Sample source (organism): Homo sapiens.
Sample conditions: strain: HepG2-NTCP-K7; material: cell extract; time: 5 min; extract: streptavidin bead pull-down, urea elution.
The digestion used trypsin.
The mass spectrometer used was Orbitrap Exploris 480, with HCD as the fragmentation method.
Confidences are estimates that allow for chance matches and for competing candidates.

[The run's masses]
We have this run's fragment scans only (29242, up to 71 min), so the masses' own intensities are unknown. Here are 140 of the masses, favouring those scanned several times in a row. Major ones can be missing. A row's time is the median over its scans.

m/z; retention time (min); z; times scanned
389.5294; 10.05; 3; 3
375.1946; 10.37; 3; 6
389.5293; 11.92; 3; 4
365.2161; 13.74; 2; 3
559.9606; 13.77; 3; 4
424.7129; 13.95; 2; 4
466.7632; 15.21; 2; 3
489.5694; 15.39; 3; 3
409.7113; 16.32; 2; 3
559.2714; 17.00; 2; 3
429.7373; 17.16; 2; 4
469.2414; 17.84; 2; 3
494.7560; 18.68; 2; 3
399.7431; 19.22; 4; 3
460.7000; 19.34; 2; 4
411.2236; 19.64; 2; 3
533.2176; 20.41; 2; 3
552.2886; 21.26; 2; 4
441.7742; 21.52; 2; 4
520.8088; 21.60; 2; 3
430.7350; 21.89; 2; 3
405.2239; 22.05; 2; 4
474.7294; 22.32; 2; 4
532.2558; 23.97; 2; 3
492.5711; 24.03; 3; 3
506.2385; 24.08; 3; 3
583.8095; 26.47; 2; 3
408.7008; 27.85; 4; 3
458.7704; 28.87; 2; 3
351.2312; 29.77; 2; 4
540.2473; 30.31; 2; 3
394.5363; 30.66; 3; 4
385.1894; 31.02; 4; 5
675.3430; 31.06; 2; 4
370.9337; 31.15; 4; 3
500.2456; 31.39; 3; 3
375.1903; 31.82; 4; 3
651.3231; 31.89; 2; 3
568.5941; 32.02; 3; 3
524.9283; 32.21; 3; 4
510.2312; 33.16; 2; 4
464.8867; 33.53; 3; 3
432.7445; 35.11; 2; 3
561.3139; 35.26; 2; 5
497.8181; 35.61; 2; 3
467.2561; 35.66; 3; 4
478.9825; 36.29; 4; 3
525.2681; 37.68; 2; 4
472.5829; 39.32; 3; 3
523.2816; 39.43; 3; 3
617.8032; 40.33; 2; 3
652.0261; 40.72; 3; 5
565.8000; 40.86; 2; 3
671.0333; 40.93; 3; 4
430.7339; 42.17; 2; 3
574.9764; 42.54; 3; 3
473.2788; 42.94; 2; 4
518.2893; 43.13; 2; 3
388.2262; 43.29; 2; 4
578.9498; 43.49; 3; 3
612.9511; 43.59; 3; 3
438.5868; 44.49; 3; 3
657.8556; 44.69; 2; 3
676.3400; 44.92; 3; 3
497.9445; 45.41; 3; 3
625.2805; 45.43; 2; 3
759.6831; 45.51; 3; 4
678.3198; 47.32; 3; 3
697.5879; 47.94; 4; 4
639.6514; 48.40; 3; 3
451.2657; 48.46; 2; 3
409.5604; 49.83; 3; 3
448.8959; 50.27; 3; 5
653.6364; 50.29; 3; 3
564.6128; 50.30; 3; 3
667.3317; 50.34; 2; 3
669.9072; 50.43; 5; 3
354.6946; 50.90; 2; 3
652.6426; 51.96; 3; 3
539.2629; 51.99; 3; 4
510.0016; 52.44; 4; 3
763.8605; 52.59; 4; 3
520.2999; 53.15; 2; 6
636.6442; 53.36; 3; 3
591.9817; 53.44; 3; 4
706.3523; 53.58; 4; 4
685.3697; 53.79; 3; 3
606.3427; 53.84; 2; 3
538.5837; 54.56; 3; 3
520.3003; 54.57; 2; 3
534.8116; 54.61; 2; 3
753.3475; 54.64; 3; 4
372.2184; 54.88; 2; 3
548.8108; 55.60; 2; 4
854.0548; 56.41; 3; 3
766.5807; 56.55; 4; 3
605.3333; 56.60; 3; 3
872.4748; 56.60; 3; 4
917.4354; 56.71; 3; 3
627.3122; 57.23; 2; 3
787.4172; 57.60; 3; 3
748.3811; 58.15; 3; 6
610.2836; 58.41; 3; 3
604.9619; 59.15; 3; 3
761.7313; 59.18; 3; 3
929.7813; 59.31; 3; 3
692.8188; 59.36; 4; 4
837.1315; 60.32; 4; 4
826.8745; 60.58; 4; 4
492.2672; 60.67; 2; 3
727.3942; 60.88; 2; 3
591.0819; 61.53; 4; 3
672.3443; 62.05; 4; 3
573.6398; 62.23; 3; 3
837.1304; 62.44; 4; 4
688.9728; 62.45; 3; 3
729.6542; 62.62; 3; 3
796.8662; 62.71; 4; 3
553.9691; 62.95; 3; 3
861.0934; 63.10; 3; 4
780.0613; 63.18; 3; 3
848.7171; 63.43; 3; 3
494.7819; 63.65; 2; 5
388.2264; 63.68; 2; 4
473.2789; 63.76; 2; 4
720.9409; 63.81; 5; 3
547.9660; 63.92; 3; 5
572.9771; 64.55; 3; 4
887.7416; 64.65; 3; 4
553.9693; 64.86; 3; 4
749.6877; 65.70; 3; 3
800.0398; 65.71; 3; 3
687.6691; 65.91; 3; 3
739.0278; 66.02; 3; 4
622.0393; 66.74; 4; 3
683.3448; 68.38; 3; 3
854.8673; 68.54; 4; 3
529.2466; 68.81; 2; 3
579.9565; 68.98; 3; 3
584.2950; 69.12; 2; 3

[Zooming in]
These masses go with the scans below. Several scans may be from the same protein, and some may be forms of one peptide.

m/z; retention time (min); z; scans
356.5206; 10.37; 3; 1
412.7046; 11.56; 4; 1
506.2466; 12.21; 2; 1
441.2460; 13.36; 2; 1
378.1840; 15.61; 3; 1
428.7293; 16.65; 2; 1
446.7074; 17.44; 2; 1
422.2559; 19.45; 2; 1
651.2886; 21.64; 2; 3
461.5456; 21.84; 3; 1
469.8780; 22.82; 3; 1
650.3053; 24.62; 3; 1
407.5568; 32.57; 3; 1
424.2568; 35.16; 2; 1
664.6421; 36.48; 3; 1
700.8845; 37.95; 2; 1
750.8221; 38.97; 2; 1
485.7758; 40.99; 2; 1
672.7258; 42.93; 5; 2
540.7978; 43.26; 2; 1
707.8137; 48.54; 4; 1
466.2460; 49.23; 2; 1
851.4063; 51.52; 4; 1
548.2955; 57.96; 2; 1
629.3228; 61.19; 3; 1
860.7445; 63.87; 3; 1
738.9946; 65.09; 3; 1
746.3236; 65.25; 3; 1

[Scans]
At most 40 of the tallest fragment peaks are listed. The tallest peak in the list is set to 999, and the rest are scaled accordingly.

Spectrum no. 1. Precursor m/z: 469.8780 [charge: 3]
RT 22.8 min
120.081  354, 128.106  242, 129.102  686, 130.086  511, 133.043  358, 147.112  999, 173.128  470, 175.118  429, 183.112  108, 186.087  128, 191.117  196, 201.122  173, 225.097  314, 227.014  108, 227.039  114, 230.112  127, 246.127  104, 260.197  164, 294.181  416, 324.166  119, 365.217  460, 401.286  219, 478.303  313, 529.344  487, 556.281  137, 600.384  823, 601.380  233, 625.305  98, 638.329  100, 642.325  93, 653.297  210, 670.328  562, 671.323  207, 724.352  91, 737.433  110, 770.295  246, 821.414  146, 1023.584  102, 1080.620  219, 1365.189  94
Best candidate: VSHSEDDC[Carbamidomethyl]LAFK
Chance of being right: 99%
Protein: Complement C3 (C3, P01024)
Annotation:
147.112: y1
129.102: y1-H2O
130.086: y1-NH3
365.217: y3
294.181: y2
133.043: immonium C(cam)
120.081: immonium F
478.303: y4
770.295: b7
324.166: b3
183.112: y3^2
638.329: y5

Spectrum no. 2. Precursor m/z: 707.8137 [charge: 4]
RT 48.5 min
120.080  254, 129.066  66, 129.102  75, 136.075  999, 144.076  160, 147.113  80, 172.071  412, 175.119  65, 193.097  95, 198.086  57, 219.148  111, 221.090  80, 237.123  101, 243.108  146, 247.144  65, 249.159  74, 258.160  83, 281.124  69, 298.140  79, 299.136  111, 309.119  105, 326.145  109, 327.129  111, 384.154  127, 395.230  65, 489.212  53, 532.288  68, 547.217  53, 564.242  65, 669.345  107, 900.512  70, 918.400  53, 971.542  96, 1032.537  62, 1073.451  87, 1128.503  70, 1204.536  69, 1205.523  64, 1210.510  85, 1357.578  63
Best candidate: [Carbamyl]-QATYGYYLGNPAEFHDSSDHHTFK
Chance of being right: 40%
Protein: Reticulocalbin-1 (RCN1, Q15293), if the peptide is right
Annotation:
136.075: immonium Y
172.071: b1
120.080: immonium F
144.076: a1
243.108: b2
384.154: int YGY
327.129: b3-NH3
326.145: b3-H2O
669.345: y5
193.097: int YG-CO
1073.451: y9
1210.510: y10
147.113: y1
221.090: int YG
298.140: int PAE
129.102: y1-H2O
532.288: y4
564.242: b5
395.230: y3
1357.578: y11
489.212: b4-H2O
547.217: b5-NH3

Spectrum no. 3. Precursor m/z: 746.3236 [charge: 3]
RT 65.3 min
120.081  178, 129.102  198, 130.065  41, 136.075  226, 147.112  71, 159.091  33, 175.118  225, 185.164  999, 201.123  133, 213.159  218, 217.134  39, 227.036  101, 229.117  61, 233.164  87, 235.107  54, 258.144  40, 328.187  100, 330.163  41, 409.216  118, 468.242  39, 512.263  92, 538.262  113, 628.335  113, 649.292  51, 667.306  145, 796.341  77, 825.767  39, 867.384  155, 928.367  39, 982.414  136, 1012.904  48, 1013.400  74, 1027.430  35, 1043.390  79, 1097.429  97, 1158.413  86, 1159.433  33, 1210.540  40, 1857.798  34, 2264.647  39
Best candidate: VIDFDENTALDDAEEESFR and a sodium ion in place of a proton (+21.982 Da), position not fixed by the fragments
Chance of being right: 90%
Protein: Reticulocalbin-2 (RCN2, Q14257)
Annotation:
185.164: a2
175.118: y1
213.159: b2
120.081: immonium F
867.384: y7
667.306: y5
982.414: y8
201.123: int ID-CO
409.216: y3
538.262: y4
328.187: b3
1097.429: y9
796.341: y6
1013.400: y17^2 M+1
229.117: int ID
235.107: int SF
649.292: y5-H2O
1012.904: y17^2
1210.540: y10
1027.430: b9

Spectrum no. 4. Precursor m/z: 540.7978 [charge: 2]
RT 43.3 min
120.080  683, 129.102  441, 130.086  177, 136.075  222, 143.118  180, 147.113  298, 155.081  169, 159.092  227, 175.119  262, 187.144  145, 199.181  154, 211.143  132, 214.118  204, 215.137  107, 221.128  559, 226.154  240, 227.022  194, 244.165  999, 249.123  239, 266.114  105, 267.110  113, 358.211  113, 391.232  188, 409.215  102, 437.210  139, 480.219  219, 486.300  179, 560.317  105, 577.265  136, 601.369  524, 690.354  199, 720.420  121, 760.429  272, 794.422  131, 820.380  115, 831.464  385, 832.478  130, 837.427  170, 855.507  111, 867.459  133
Best candidate: [Carbamyl]-GLEHPLFPK
Chance of being right: 85%
Protein: SLIT-ROBO Rho GTPase-activating protein 2 (SRGAP2, O75044)
Annotation:
244.165: y2
120.080: immonium F
601.369: y5
129.102: y1-H2O
147.113: y1
226.154: y2-H2O
480.219: b4
214.118: b2
690.354: b6
391.232: y3
130.086: y1-NH3
837.427: b7
577.265: b5
867.459: y7
211.143: int PL
358.211: int PLF
267.110: int EH

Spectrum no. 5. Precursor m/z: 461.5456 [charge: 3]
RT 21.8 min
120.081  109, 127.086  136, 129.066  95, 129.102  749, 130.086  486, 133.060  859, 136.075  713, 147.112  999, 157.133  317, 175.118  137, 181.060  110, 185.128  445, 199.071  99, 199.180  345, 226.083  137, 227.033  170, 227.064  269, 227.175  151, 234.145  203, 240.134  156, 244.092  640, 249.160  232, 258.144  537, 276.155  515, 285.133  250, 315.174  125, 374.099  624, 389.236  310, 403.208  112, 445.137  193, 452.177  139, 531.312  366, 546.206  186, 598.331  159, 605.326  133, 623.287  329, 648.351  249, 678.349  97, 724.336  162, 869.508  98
Best candidate: HFTC[Carbamidomethyl]LTYNNGR
Chance of being right: 99%
Protein: DNA-directed RNA polymerase I subunit RPA49 (POLR1E, Q9GZS1)
Annotation:
136.075: immonium Y
623.287: y5
285.133: b2
546.206: b4
724.336: y6
175.118: y1
120.081: immonium F

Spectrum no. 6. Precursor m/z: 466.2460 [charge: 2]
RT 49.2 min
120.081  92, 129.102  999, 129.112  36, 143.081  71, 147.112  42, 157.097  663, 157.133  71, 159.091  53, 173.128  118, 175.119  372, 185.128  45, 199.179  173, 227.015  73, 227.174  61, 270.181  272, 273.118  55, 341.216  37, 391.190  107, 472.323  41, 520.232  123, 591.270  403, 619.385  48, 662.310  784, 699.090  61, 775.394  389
Best candidate: [Carbamyl]-ILAAETDR
Chance of being right: 90%
Protein: DNA-directed RNA polymerase I subunit RPA49 (POLR1E, Q9GZS1)
Annotation:
129.102: a1
662.310: y6
157.097: b1
591.270: y5
775.394: y7
175.119: y1
270.181: b2
520.232: y4
391.190: y3
143.081: int AA
157.133: int LA-CO
273.118: y2-NH3
185.128: int LA
341.216: b3
129.112: immonium R

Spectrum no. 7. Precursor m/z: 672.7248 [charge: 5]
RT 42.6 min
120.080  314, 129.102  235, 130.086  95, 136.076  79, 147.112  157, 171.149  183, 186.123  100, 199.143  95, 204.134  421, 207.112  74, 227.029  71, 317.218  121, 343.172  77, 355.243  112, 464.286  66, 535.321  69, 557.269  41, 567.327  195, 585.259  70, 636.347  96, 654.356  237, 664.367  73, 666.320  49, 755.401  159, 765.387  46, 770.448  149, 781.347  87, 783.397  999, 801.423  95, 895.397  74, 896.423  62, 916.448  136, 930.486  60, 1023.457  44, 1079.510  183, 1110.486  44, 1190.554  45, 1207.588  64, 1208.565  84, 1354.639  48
Best candidate: VVRPDSELGERPPEDNQSFQYDHEAFLGK
Chance of being right: 99%
Protein: Reticulocalbin-1 (RCN1, Q15293)
Annotation:
783.397: b7
204.134: y2
120.080: immonium F
654.356: b6
129.102: y1-H2O
567.327: b5
171.149: a2
1079.510: y9
755.401: a7
147.112: y1
916.448: y8
317.218: y3
355.243: b3
186.123: y2-H2O
636.347: b6-H2O
199.143: b2
801.423: y7
130.086: y1-NH3
136.076: immonium Y
343.172: int GER
664.367: y6
535.321: y5
464.286: y4
1354.639: y11
765.387: b7-H2O
1190.554: y10-NH3

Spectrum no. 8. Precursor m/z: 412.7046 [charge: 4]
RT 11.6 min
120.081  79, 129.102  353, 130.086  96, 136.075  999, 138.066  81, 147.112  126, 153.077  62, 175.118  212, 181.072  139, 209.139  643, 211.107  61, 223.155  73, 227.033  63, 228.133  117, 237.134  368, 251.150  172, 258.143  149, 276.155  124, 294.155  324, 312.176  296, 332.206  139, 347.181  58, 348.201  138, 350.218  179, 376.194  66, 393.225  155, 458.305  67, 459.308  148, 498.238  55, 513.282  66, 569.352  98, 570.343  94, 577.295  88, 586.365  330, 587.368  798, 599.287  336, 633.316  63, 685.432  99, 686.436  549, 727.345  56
Best candidate: HLVYESDK[Carbamyl]NKDEK
Chance of being right: 35%
Alternatives: [Carbamyl]-HLVYESDKNKDEK - 25%
The peaks do not settle the modification site.
Protein: Reticulocalbin-1 (RCN1, Q15293), if the peptide is right
Annotation for the first candidate:
136.075: immonium Y
129.102: y1-H2O
350.218: b3
251.150: b2
258.143: y2-H2O
332.206: b3-H2O
147.112: y1
276.155: y2
130.086: y1-NH3
223.155: a2
513.282: b4
633.316: y5

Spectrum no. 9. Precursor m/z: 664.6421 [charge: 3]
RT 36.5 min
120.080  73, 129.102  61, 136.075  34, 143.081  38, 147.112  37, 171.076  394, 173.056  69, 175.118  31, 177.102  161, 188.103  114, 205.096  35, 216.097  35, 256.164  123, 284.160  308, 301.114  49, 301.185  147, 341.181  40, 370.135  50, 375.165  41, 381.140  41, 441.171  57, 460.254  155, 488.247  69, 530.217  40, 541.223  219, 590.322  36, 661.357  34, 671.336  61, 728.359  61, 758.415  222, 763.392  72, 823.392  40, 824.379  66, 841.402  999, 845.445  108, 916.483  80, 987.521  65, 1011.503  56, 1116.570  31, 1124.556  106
Best candidate: [Carbamyl]-EQSAAMSQEAASPATVQSR
Chance of being right: 90%
Protein: Keratin, type I cytoskeletal 23 (KRT23, Q9C075) (or a close relative), a common contaminant
Annotation:
758.415: y7
845.445: y8
916.483: y9
173.056: b1
987.521: y10
441.171: b4-H2O
370.135: b3-H2O
301.114: b2
530.217: b5
590.322: y5
661.357: y6
1116.570: y11
175.118: y1

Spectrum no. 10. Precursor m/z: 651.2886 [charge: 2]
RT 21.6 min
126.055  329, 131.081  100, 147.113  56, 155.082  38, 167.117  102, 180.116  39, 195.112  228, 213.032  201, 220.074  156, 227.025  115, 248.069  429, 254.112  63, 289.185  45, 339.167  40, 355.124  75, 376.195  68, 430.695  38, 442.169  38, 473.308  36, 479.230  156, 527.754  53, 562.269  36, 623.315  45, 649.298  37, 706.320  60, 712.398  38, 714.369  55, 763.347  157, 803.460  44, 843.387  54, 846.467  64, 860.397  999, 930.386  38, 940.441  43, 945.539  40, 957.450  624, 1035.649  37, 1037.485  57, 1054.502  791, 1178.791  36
Best candidate: SC[Carbamidomethyl]PPPGGSWGSGR
Chance of being right: 99%
Protein: Keratin, type I cytoskeletal 23 (KRT23, Q9C075) (or a close relative), a common contaminant
Annotation:
860.397: y9
1054.502: y11
957.450: y10
248.069: b2
195.112: int PP
763.347: y8
479.230: y10^2
220.074: a2
167.117: int PP-CO
376.195: y4
706.320: y7
1037.485: y11-NH3
527.754: y11^2
442.169: b4
155.082: int PG
649.298: y6
562.269: y5

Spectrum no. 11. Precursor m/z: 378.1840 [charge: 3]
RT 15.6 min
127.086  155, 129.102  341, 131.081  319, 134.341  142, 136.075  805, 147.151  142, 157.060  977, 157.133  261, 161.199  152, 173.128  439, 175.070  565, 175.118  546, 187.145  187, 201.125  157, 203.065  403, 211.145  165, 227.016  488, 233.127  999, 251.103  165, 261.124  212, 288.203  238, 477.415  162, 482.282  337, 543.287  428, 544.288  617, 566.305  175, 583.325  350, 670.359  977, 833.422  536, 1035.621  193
Best candidate: SDPYSTGHLR
Chance of being right: 99%
Protein: Bromodomain-containing protein 4 (BRD4, O60885)
Annotation:
233.127: int PY-CO
670.359: y6
136.075: immonium Y
175.070: a2
175.118: y1
833.422: y7
203.065: b2
583.325: y5
482.282: y4
288.203: y2
261.124: int PY
566.305: y5-NH3
251.103: int YS

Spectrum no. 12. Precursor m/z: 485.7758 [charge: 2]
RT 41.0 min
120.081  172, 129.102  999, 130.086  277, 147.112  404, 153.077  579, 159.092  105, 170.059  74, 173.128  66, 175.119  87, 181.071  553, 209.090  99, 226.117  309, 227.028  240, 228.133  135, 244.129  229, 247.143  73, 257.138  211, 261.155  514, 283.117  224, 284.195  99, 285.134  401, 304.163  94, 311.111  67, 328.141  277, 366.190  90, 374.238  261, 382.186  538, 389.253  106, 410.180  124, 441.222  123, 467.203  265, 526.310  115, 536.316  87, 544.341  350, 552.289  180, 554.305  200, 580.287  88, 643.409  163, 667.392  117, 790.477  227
Best candidate: [Carbamyl]-HFVGILNK
Chance of being right: 90%
Protein: DNA-directed RNA polymerase I subunit RPA49 (POLR1E, Q9GZS1)
Annotation:
129.102: y1-H2O
153.077: a1
181.071: b1
261.155: y2
147.112: y1
544.341: y5
130.086: y1-NH3
328.141: b2
374.238: y3
244.129: y2-NH3
790.477: y7
120.081: immonium F
643.409: y6
228.133: int LN
284.195: int GIL
304.163: int FVG
247.143: int FV

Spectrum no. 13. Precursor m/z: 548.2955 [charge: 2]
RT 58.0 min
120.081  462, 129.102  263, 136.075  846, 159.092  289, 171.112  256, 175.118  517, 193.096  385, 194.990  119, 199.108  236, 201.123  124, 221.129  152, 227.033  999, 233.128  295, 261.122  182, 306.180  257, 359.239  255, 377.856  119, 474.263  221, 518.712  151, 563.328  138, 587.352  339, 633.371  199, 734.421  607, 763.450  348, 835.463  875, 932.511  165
Best candidate: YPTFIDALR
Chance of being right: 99%
Protein: Pescadillo homolog (PES1, O00541)
Annotation:
835.463: y7
136.075: immonium Y
734.421: y6
175.118: y1
120.081: immonium F
587.352: y5
233.128: a2
171.112: int PT-CO
359.239: y3
199.108: int PT
474.263: y4
261.122: b2
932.511: y8

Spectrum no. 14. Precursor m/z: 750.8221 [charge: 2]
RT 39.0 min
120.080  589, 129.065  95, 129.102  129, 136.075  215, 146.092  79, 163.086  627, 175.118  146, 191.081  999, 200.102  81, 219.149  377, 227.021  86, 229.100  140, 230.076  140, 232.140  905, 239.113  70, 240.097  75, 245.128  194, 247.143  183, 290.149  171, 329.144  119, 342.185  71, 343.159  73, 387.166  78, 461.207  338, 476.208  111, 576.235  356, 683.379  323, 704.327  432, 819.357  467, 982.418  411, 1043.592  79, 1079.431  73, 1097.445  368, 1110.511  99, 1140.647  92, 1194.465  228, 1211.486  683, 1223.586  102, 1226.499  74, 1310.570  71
Best candidate: [Carbamyl]-FVNDYDKDNDGR
Chance of being right: 90%
Protein: Reticulocalbin-2 (RCN2, Q14257)
Annotation:
191.081: b1
232.140: y2
1211.486: y10
163.086: a1
120.080: immonium F
819.357: y7
704.327: y6
982.418: y8
1097.445: y9
576.235: y5
461.207: y4
1194.465: y10-NH3
136.075: immonium Y
290.149: b2
175.118: y1
230.076: int ND
329.144: int VND
387.166: b3-NH3
1079.431: y9-H2O

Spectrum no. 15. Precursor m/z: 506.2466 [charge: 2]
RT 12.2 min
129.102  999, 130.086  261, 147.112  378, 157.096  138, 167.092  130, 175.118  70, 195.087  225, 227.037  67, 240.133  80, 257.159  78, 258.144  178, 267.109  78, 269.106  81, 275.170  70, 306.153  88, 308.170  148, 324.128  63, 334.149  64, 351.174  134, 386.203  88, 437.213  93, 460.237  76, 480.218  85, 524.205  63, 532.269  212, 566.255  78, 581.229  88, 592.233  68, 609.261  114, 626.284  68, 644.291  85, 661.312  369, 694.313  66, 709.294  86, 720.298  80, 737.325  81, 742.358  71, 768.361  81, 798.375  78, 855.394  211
Best candidate: [Carbamyl]-LGHEEQQK
Chance of being right: 90%
Protein: Reticulocalbin-2 (RCN2, Q14257)
Annotation:
129.102: a1
147.112: y1
661.312: y5
130.086: y1-NH3
195.087: int GH
532.269: y4
855.394: y7
258.144: y2-NH3
157.096: b1
351.174: b3
167.092: int GH-CO
609.261: b5
386.203: y3-NH3
644.291: y5-NH3
480.218: b4
737.325: b6
720.298: b6-NH3
798.375: y6
267.109: int HE
257.159: y2-H2O
275.170: y2
324.128: int GHE
524.205: int HEEQ

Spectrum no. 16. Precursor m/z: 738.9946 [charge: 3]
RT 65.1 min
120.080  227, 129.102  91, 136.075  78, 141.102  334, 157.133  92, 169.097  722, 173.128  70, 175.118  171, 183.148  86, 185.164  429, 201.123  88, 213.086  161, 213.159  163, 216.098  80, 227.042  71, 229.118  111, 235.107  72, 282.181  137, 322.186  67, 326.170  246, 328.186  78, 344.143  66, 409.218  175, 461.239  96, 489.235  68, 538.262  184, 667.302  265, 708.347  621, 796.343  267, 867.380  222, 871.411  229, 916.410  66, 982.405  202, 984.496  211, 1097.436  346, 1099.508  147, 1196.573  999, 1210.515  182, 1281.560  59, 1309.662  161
Against scan 3, the neutral mass is about 21.99 Da lighter. The peaks in common include scan 3's y3, y4, y5, y6, y7, y8, y9 and y10.
Best candidate: VIDFDENTALDDAEEESFR
Chance of being right: 99%
Protein: Reticulocalbin-2 (RCN2, Q14257)
Annotation:
185.164: a2
1097.436: y9
796.343: y6
667.302: y5
120.080: immonium F
867.380: y7
982.405: y8
538.262: y4
1210.515: y10
409.218: y3
175.118: y1
213.159: b2
328.186: b3
322.186: y2
344.143: int LDD
916.410: b8-H2O
1281.560: y11
Further peaks fit a co-eluting peptide: APLPDLYPFGTMR (2+), giving b2 169.097, b3 282.181, y6 708.347, y7 871.411, y8 984.496, y10 1196.573, y11 1309.662

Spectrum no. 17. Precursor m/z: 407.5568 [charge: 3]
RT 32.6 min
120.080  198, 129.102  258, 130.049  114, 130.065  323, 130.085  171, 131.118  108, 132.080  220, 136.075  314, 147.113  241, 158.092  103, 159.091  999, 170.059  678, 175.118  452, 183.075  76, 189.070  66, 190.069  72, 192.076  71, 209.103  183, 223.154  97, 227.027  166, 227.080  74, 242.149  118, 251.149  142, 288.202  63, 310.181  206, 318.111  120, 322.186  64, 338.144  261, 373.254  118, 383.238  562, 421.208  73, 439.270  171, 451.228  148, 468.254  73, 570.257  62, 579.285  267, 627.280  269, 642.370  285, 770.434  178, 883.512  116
Best candidate: none found

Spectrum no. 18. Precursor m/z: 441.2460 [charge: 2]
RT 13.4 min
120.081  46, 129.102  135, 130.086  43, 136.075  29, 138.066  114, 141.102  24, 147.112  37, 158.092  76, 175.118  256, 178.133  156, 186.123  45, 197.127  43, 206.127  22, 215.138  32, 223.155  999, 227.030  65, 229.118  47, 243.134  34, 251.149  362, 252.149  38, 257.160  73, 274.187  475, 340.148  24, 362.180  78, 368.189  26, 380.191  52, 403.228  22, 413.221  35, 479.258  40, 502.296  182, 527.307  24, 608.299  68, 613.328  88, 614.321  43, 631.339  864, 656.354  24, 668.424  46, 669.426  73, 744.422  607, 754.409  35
Best candidate: HIEVEVR
Chance of being right: 99%
Protein: Nucleolar protein 11 (NOL11, Q9H8H0)
Annotation:
223.155: a2
631.339: y5
744.422: y6
274.187: y2
251.149: b2
175.118: y1
502.296: y4
613.328: y5-H2O
362.180: b3-H2O
158.092: y1-NH3
257.160: y2-NH3
608.299: b5
380.191: b3
229.118: int EV
479.258: b4
243.134: int IE
215.138: int IE-CO
403.228: y3

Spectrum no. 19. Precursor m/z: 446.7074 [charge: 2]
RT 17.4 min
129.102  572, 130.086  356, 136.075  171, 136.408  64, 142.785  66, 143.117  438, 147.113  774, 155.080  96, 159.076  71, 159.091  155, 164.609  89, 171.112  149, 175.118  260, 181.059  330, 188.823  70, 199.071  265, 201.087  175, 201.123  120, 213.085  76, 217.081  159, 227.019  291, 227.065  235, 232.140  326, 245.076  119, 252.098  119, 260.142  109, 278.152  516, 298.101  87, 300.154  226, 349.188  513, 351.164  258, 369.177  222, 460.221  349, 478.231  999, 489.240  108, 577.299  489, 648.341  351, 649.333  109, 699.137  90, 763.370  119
Best candidate: EDAVEAMK
Chance of being right: 99%
Protein: APOBEC1 complementation factor (A1CF, Q9NQ94)
Annotation:
478.231: y4
147.113: y1
129.102: y1-H2O
278.152: y2
349.188: y3
577.299: y5
143.117: int AV-CO
130.086: y1-NH3
648.341: y6
460.221: y4-H2O
227.065: b2-H2O
300.154: int AVE
201.087: int EA
217.081: a2
171.112: int AV
245.076: b2
763.370: y7
260.142: y2-H2O
298.101: b3-H2O

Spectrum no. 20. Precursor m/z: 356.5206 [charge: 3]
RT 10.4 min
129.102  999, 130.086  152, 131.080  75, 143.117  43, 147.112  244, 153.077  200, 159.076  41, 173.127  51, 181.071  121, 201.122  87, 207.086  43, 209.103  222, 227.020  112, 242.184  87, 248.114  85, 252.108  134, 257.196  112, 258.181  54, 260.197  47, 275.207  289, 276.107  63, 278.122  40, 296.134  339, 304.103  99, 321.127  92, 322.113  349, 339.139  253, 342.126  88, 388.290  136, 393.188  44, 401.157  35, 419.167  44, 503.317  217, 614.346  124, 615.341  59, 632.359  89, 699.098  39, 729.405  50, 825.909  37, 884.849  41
Best candidate: [Carbamyl]-HASPEDIKK
Chance of being right: 90%
Protein: DnaJ homolog subfamily B member 6 (DNAJB6, O75190)
Annotation:
129.102: y1-H2O
275.207: y2
339.139: b3
147.112: y1
503.317: y4
153.077: a1
130.086: y1-NH3
388.290: y3
252.108: b2
614.346: y5-H2O
181.071: b1
257.196: y2-H2O
321.127: b3-H2O
632.359: y5
342.126: int PED
242.184: int IK
131.080: int AS-CO
258.181: y2-NH3
729.405: y6
159.076: int AS

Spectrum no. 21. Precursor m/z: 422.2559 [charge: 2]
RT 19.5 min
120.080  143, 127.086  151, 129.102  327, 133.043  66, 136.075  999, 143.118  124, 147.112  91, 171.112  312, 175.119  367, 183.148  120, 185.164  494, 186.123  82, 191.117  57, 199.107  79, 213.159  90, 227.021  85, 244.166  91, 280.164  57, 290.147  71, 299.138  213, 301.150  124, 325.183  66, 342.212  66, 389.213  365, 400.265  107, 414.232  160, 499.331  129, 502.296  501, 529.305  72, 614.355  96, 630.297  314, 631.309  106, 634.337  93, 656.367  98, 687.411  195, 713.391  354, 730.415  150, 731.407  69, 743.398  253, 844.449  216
Best candidate: LGK[Carbamyl]IVDR
Chance of being right: 90%
Protein: Reticulocalbin-1 (RCN1, Q15293)
Annotation:
502.296: y4
175.119: y1
389.213: y3
713.391: y6-NH3
171.112: b2
730.415: y6
143.118: a2
656.367: y5-NH3
290.147: y2
325.183: b3-NH3
342.212: b3

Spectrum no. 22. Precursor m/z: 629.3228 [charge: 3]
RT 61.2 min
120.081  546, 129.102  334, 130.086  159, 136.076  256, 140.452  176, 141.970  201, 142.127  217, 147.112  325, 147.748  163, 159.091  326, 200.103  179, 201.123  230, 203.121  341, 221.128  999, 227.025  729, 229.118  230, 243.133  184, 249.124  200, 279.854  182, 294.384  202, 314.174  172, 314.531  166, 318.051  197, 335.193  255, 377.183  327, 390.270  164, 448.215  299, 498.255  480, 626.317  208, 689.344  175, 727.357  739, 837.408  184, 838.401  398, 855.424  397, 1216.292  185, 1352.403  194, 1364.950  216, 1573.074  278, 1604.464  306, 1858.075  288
Best candidate: TFQALEIDLQTQYSTK
Chance of being right: 99%
Protein: Keratin, type I cytoskeletal 23 (KRT23, Q9C075) (or a close relative), a common contaminant
Annotation:
221.128: a2
727.357: y6
120.081: immonium F
498.255: y4
838.401: y7-NH3
855.424: y7
129.102: y1-H2O
377.183: b3
147.112: y1
448.215: b4
136.076: immonium Y
335.193: y3
201.123: int ID-CO
229.118: int ID
626.317: y5
249.124: b2
243.133: int LE
837.408: y7-H2O
200.103: int QA
314.174: int ALE
130.086: y1-NH3

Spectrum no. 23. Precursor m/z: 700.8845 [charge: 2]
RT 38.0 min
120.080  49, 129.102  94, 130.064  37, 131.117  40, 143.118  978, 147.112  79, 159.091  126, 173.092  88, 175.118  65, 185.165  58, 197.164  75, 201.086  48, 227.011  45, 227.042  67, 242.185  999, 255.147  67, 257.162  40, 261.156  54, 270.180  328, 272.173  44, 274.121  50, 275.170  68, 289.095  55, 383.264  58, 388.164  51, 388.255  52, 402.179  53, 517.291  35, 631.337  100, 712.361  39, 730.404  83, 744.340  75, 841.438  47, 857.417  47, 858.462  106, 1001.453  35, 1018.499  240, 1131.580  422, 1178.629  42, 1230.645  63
Best candidate: [Carbamidomethyl]-LVLC[Carbamidomethyl]QVNEIQK
Chance of being right: 80%
Protein: Keratin, type I cytoskeletal 23 (KRT23, Q9C075) (or a close relative), a common contaminant, if the peptide is right
Annotation:
242.185: a2
143.118: a1
1131.580: y9
270.180: b2
1018.499: y8
858.462: y7
631.337: y5
129.102: y1-H2O
730.404: y6
147.112: y1
275.170: y2
1230.645: y10
383.264: b3
289.095: int C[Carbamidomethyl]Q
402.179: int LC[Carbamidomethyl]Q
388.255: y3
388.164: int C[Carbamidomethyl]QV
274.121: int LC[Carbamidomethyl]
841.438: y7-NH3
257.162: y2-H2O
517.291: y4

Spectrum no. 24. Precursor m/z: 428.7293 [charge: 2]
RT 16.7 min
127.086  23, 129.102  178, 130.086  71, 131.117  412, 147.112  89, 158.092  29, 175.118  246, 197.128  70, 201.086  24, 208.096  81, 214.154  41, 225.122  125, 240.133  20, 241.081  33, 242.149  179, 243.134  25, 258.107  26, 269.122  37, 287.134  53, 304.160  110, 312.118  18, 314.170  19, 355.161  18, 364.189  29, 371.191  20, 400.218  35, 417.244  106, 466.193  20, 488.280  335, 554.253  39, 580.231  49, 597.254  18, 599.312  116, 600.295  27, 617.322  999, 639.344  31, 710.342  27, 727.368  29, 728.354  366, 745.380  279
Best candidate: unknown

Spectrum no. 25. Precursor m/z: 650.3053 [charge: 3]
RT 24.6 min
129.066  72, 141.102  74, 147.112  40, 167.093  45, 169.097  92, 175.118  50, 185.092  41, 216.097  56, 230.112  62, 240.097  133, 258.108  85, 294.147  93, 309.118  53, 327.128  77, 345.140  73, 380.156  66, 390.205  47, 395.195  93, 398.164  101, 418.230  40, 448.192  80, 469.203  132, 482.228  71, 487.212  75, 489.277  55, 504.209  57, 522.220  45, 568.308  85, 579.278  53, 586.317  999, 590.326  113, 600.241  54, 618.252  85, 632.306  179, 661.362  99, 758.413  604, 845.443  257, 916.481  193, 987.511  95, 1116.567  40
Compared with scan 9, this peptide measures about 43.01 Da lighter. Shared peaks include that scan's y1, y5, y6, y7, y8, y9, y10 and y11. Shifted by that mass: scan 9's b2 to 258.108, b5 to 487.212.
Best candidate: EQSAAMSQEAASPATVQSR
Chance of being right: 99%
Protein: Keratin, type I cytoskeletal 23 (KRT23, Q9C075) (or a close relative), a common contaminant
Annotation:
758.413: y7
845.443: y8
916.481: y9
240.097: b2-H2O
469.203: b5-H2O
590.326: y5
398.164: b4-H2O
661.362: y6
987.511: y10
169.097: int PA
618.252: b6
258.108: b2
327.128: b3-H2O
487.212: b5
141.102: int PA-CO
345.140: b3
230.112: a2
216.097: int QS
489.277: y4
600.241: b6-H2O
175.118: y1
390.205: y3
185.092: int SP
1116.567: y11

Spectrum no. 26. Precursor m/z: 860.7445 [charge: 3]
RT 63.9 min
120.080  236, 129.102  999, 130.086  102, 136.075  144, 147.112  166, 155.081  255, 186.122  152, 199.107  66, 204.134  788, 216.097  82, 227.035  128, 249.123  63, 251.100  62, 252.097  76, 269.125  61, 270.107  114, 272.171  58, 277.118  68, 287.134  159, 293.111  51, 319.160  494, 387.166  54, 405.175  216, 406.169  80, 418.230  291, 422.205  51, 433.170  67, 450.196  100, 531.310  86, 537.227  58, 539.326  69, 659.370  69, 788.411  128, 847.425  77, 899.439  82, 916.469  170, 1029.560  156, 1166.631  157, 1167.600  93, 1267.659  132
Best candidate: [Carbamyl]-KDYSQYEENITHLQEQIVDGK
Chance of being right: 85%
Protein: Keratin, type I cytoskeletal 23 (KRT23, Q9C075) (or a close relative), a common contaminant
Annotation:
129.102: y1-H2O
204.134: y2
319.160: y3
418.230: y4
916.469: y8
147.112: y1
287.134: b2
1029.560: y9
186.122: y2-H2O
136.075: immonium Y
1267.659: y11
788.411: y7
270.107: b2-NH3
130.086: y1-NH3
450.196: b3
531.310: y5
216.097: int SQ
899.439: y8-NH3
406.169: b6-NH3^2
659.370: y6
433.170: b3-NH3
251.100: int YS
269.125: b2-H2O
537.227: b4
293.111: int YE
422.205: a3

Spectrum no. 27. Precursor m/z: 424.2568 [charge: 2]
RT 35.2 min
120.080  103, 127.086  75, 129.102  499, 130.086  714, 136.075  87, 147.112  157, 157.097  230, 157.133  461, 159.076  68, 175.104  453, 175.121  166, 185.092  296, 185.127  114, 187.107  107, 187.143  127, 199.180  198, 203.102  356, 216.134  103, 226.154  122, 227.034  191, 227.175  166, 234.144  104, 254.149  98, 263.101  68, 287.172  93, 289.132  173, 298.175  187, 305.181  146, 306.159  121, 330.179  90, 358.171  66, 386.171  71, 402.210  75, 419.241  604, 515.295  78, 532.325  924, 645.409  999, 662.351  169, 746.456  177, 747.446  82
Best candidate: TTLIIMR
Chance of being right: 99%
Protein: SLIT-ROBO Rho GTPase-activating protein 2 (SRGAP2, O75044)
Annotation:
645.409: y5
532.325: y4
419.241: y3
203.102: b2
185.092: b2-H2O
199.180: int LI-CO
298.175: b3-H2O
746.456: y6
289.132: y2-NH3
175.121: y1
227.175: int LI
306.159: y2
515.295: y4-NH3

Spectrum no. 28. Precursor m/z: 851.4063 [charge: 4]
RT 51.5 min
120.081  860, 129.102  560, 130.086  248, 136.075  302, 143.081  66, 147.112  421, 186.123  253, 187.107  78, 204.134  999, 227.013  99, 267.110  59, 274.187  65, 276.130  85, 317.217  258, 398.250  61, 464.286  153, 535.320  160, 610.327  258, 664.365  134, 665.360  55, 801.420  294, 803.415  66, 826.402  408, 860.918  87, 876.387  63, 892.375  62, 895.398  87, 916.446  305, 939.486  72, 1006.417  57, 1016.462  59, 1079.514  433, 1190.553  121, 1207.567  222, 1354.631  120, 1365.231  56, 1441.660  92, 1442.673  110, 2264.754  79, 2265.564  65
Against scan 7, the neutral mass is about 43.01 Da heavier. Shared peaks include scan 7's y3, y4, y5, y6, y7, y8, y9 and y11. Shifted by that mass: scan 7's b3 to 398.250, b5 to 610.327, b7 to 826.402.
Best candidate: [Carbamyl]-VVRPDSELGERPPEDNQSFQYDHEAFLGK
Chance of being right: 90%
Protein: Reticulocalbin-1 (RCN1, Q15293)
Annotation:
204.134: y2
120.081: immonium F
129.102: y1-H2O
1079.514: y9
147.112: y1
826.402: b7
916.446: y8
136.075: immonium Y
801.420: y7
317.217: y3
610.327: b5
186.123: y2-H2O
130.086: y1-NH3
1207.567: y10
535.320: y5
464.286: y4
664.365: y6
1190.553: y10-NH3
1354.631: y11
1442.673: y12 M+1
1441.660: y12
187.107: y2-NH3
939.486: b8
143.081: b1
398.250: b3
267.110: int HE
1016.462: b18-NH3^2

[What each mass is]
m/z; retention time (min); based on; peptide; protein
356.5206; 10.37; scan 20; [Carbamyl]-HASPEDIKK; DNAJB6
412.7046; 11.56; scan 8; HLVYESDK[Carbamyl]NKDEK (only a guess); RCN1, if the peptide is right
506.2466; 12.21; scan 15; [Carbamyl]-LGHEEQQK; RCN2
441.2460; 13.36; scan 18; HIEVEVR; NOL11
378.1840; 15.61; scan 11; SDPYSTGHLR; BRD4
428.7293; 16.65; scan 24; unknown; -
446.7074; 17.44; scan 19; EDAVEAMK; A1CF
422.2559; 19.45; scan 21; LGK[Carbamyl]IVDR; RCN1
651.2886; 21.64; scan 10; SC[Carbamidomethyl]PPPGGSWGSGR; KRT23 (or a close relative), a contaminant
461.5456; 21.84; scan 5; HFTC[Carbamidomethyl]LTYNNGR; POLR1E
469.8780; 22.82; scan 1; VSHSEDDC[Carbamidomethyl]LAFK; C3
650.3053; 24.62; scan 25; EQSAAMSQEAASPATVQSR; KRT23 (or a close relative), a contaminant
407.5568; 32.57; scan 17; unknown; -
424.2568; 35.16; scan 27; TTLIIMR; SRGAP2
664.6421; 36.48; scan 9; [Carbamyl]-EQSAAMSQEAASPATVQSR; KRT23 (or a close relative), a contaminant
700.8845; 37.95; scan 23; [Carbamidomethyl]-LVLC[Carbamidomethyl]QVNEIQK (uncertain); KRT23 (or a close relative), a contaminant, if the peptide is right
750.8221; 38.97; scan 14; [Carbamyl]-FVNDYDKDNDGR; RCN2
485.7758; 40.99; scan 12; [Carbamyl]-HFVGILNK; POLR1E
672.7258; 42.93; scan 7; VVRPDSELGERPPEDNQSFQYDHEAFLGK; RCN1
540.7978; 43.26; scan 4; [Carbamyl]-GLEHPLFPK; SRGAP2
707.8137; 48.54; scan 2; [Carbamyl]-QATYGYYLGNPAEFHDSSDHHTFK (only a guess); RCN1, if the peptide is right
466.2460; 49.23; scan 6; [Carbamyl]-ILAAETDR; POLR1E
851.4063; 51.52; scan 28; [Carbamyl]-VVRPDSELGERPPEDNQSFQYDHEAFLGK; RCN1
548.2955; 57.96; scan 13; YPTFIDALR; PES1
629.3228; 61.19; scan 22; TFQALEIDLQTQYSTK; KRT23 (or a close relative), a contaminant
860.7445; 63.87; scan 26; [Carbamyl]-KDYSQYEENITHLQEQIVDGK; KRT23 (or a close relative), a contaminant
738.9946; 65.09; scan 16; VIDFDENTALDDAEEESFR; RCN2
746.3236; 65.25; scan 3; VIDFDENTALDDAEEESFR + a sodium ion in place of a proton (+21.982 Da) (site open); RCN2

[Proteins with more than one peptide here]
- Scans 3, 14, 15 and 16: 3 peptides of Reticulocalbin-2 (RCN2, Q14257). These scans cover residues 57-64, 130-148 and 235-246 of its 317 residues.
- Scans 4 and 27: 2 peptides of SLIT-ROBO Rho GTPase-activating protein 2 (SRGAP2, O75044). These scans cover residues 571-579 and 611-617 of its 1071 residues.
- Scans 5, 6 and 12: 3 peptides of DNA-directed RNA polymerase I subunit RPA49 (POLR1E, Q9GZS1). These scans cover residues 59-66, 87-94 and 313-323 of its 419 residues.
- Scans 7, 21 and 28: 2 peptides of Reticulocalbin-1 (RCN1, Q15293). These scans cover residues 38-66 and 84-90 of its 331 residues. Scans 2 and 8 may belong here too.
- Scans 9, 10, 22, 25 and 26: 4 peptides of Keratin, type I cytoskeletal 23 (KRT23, Q9C075), a common contaminant. These scans cover residues 51-63, 117-137, 265-283 and 293-308 of its 422 residues. Scan 23 may belong here too.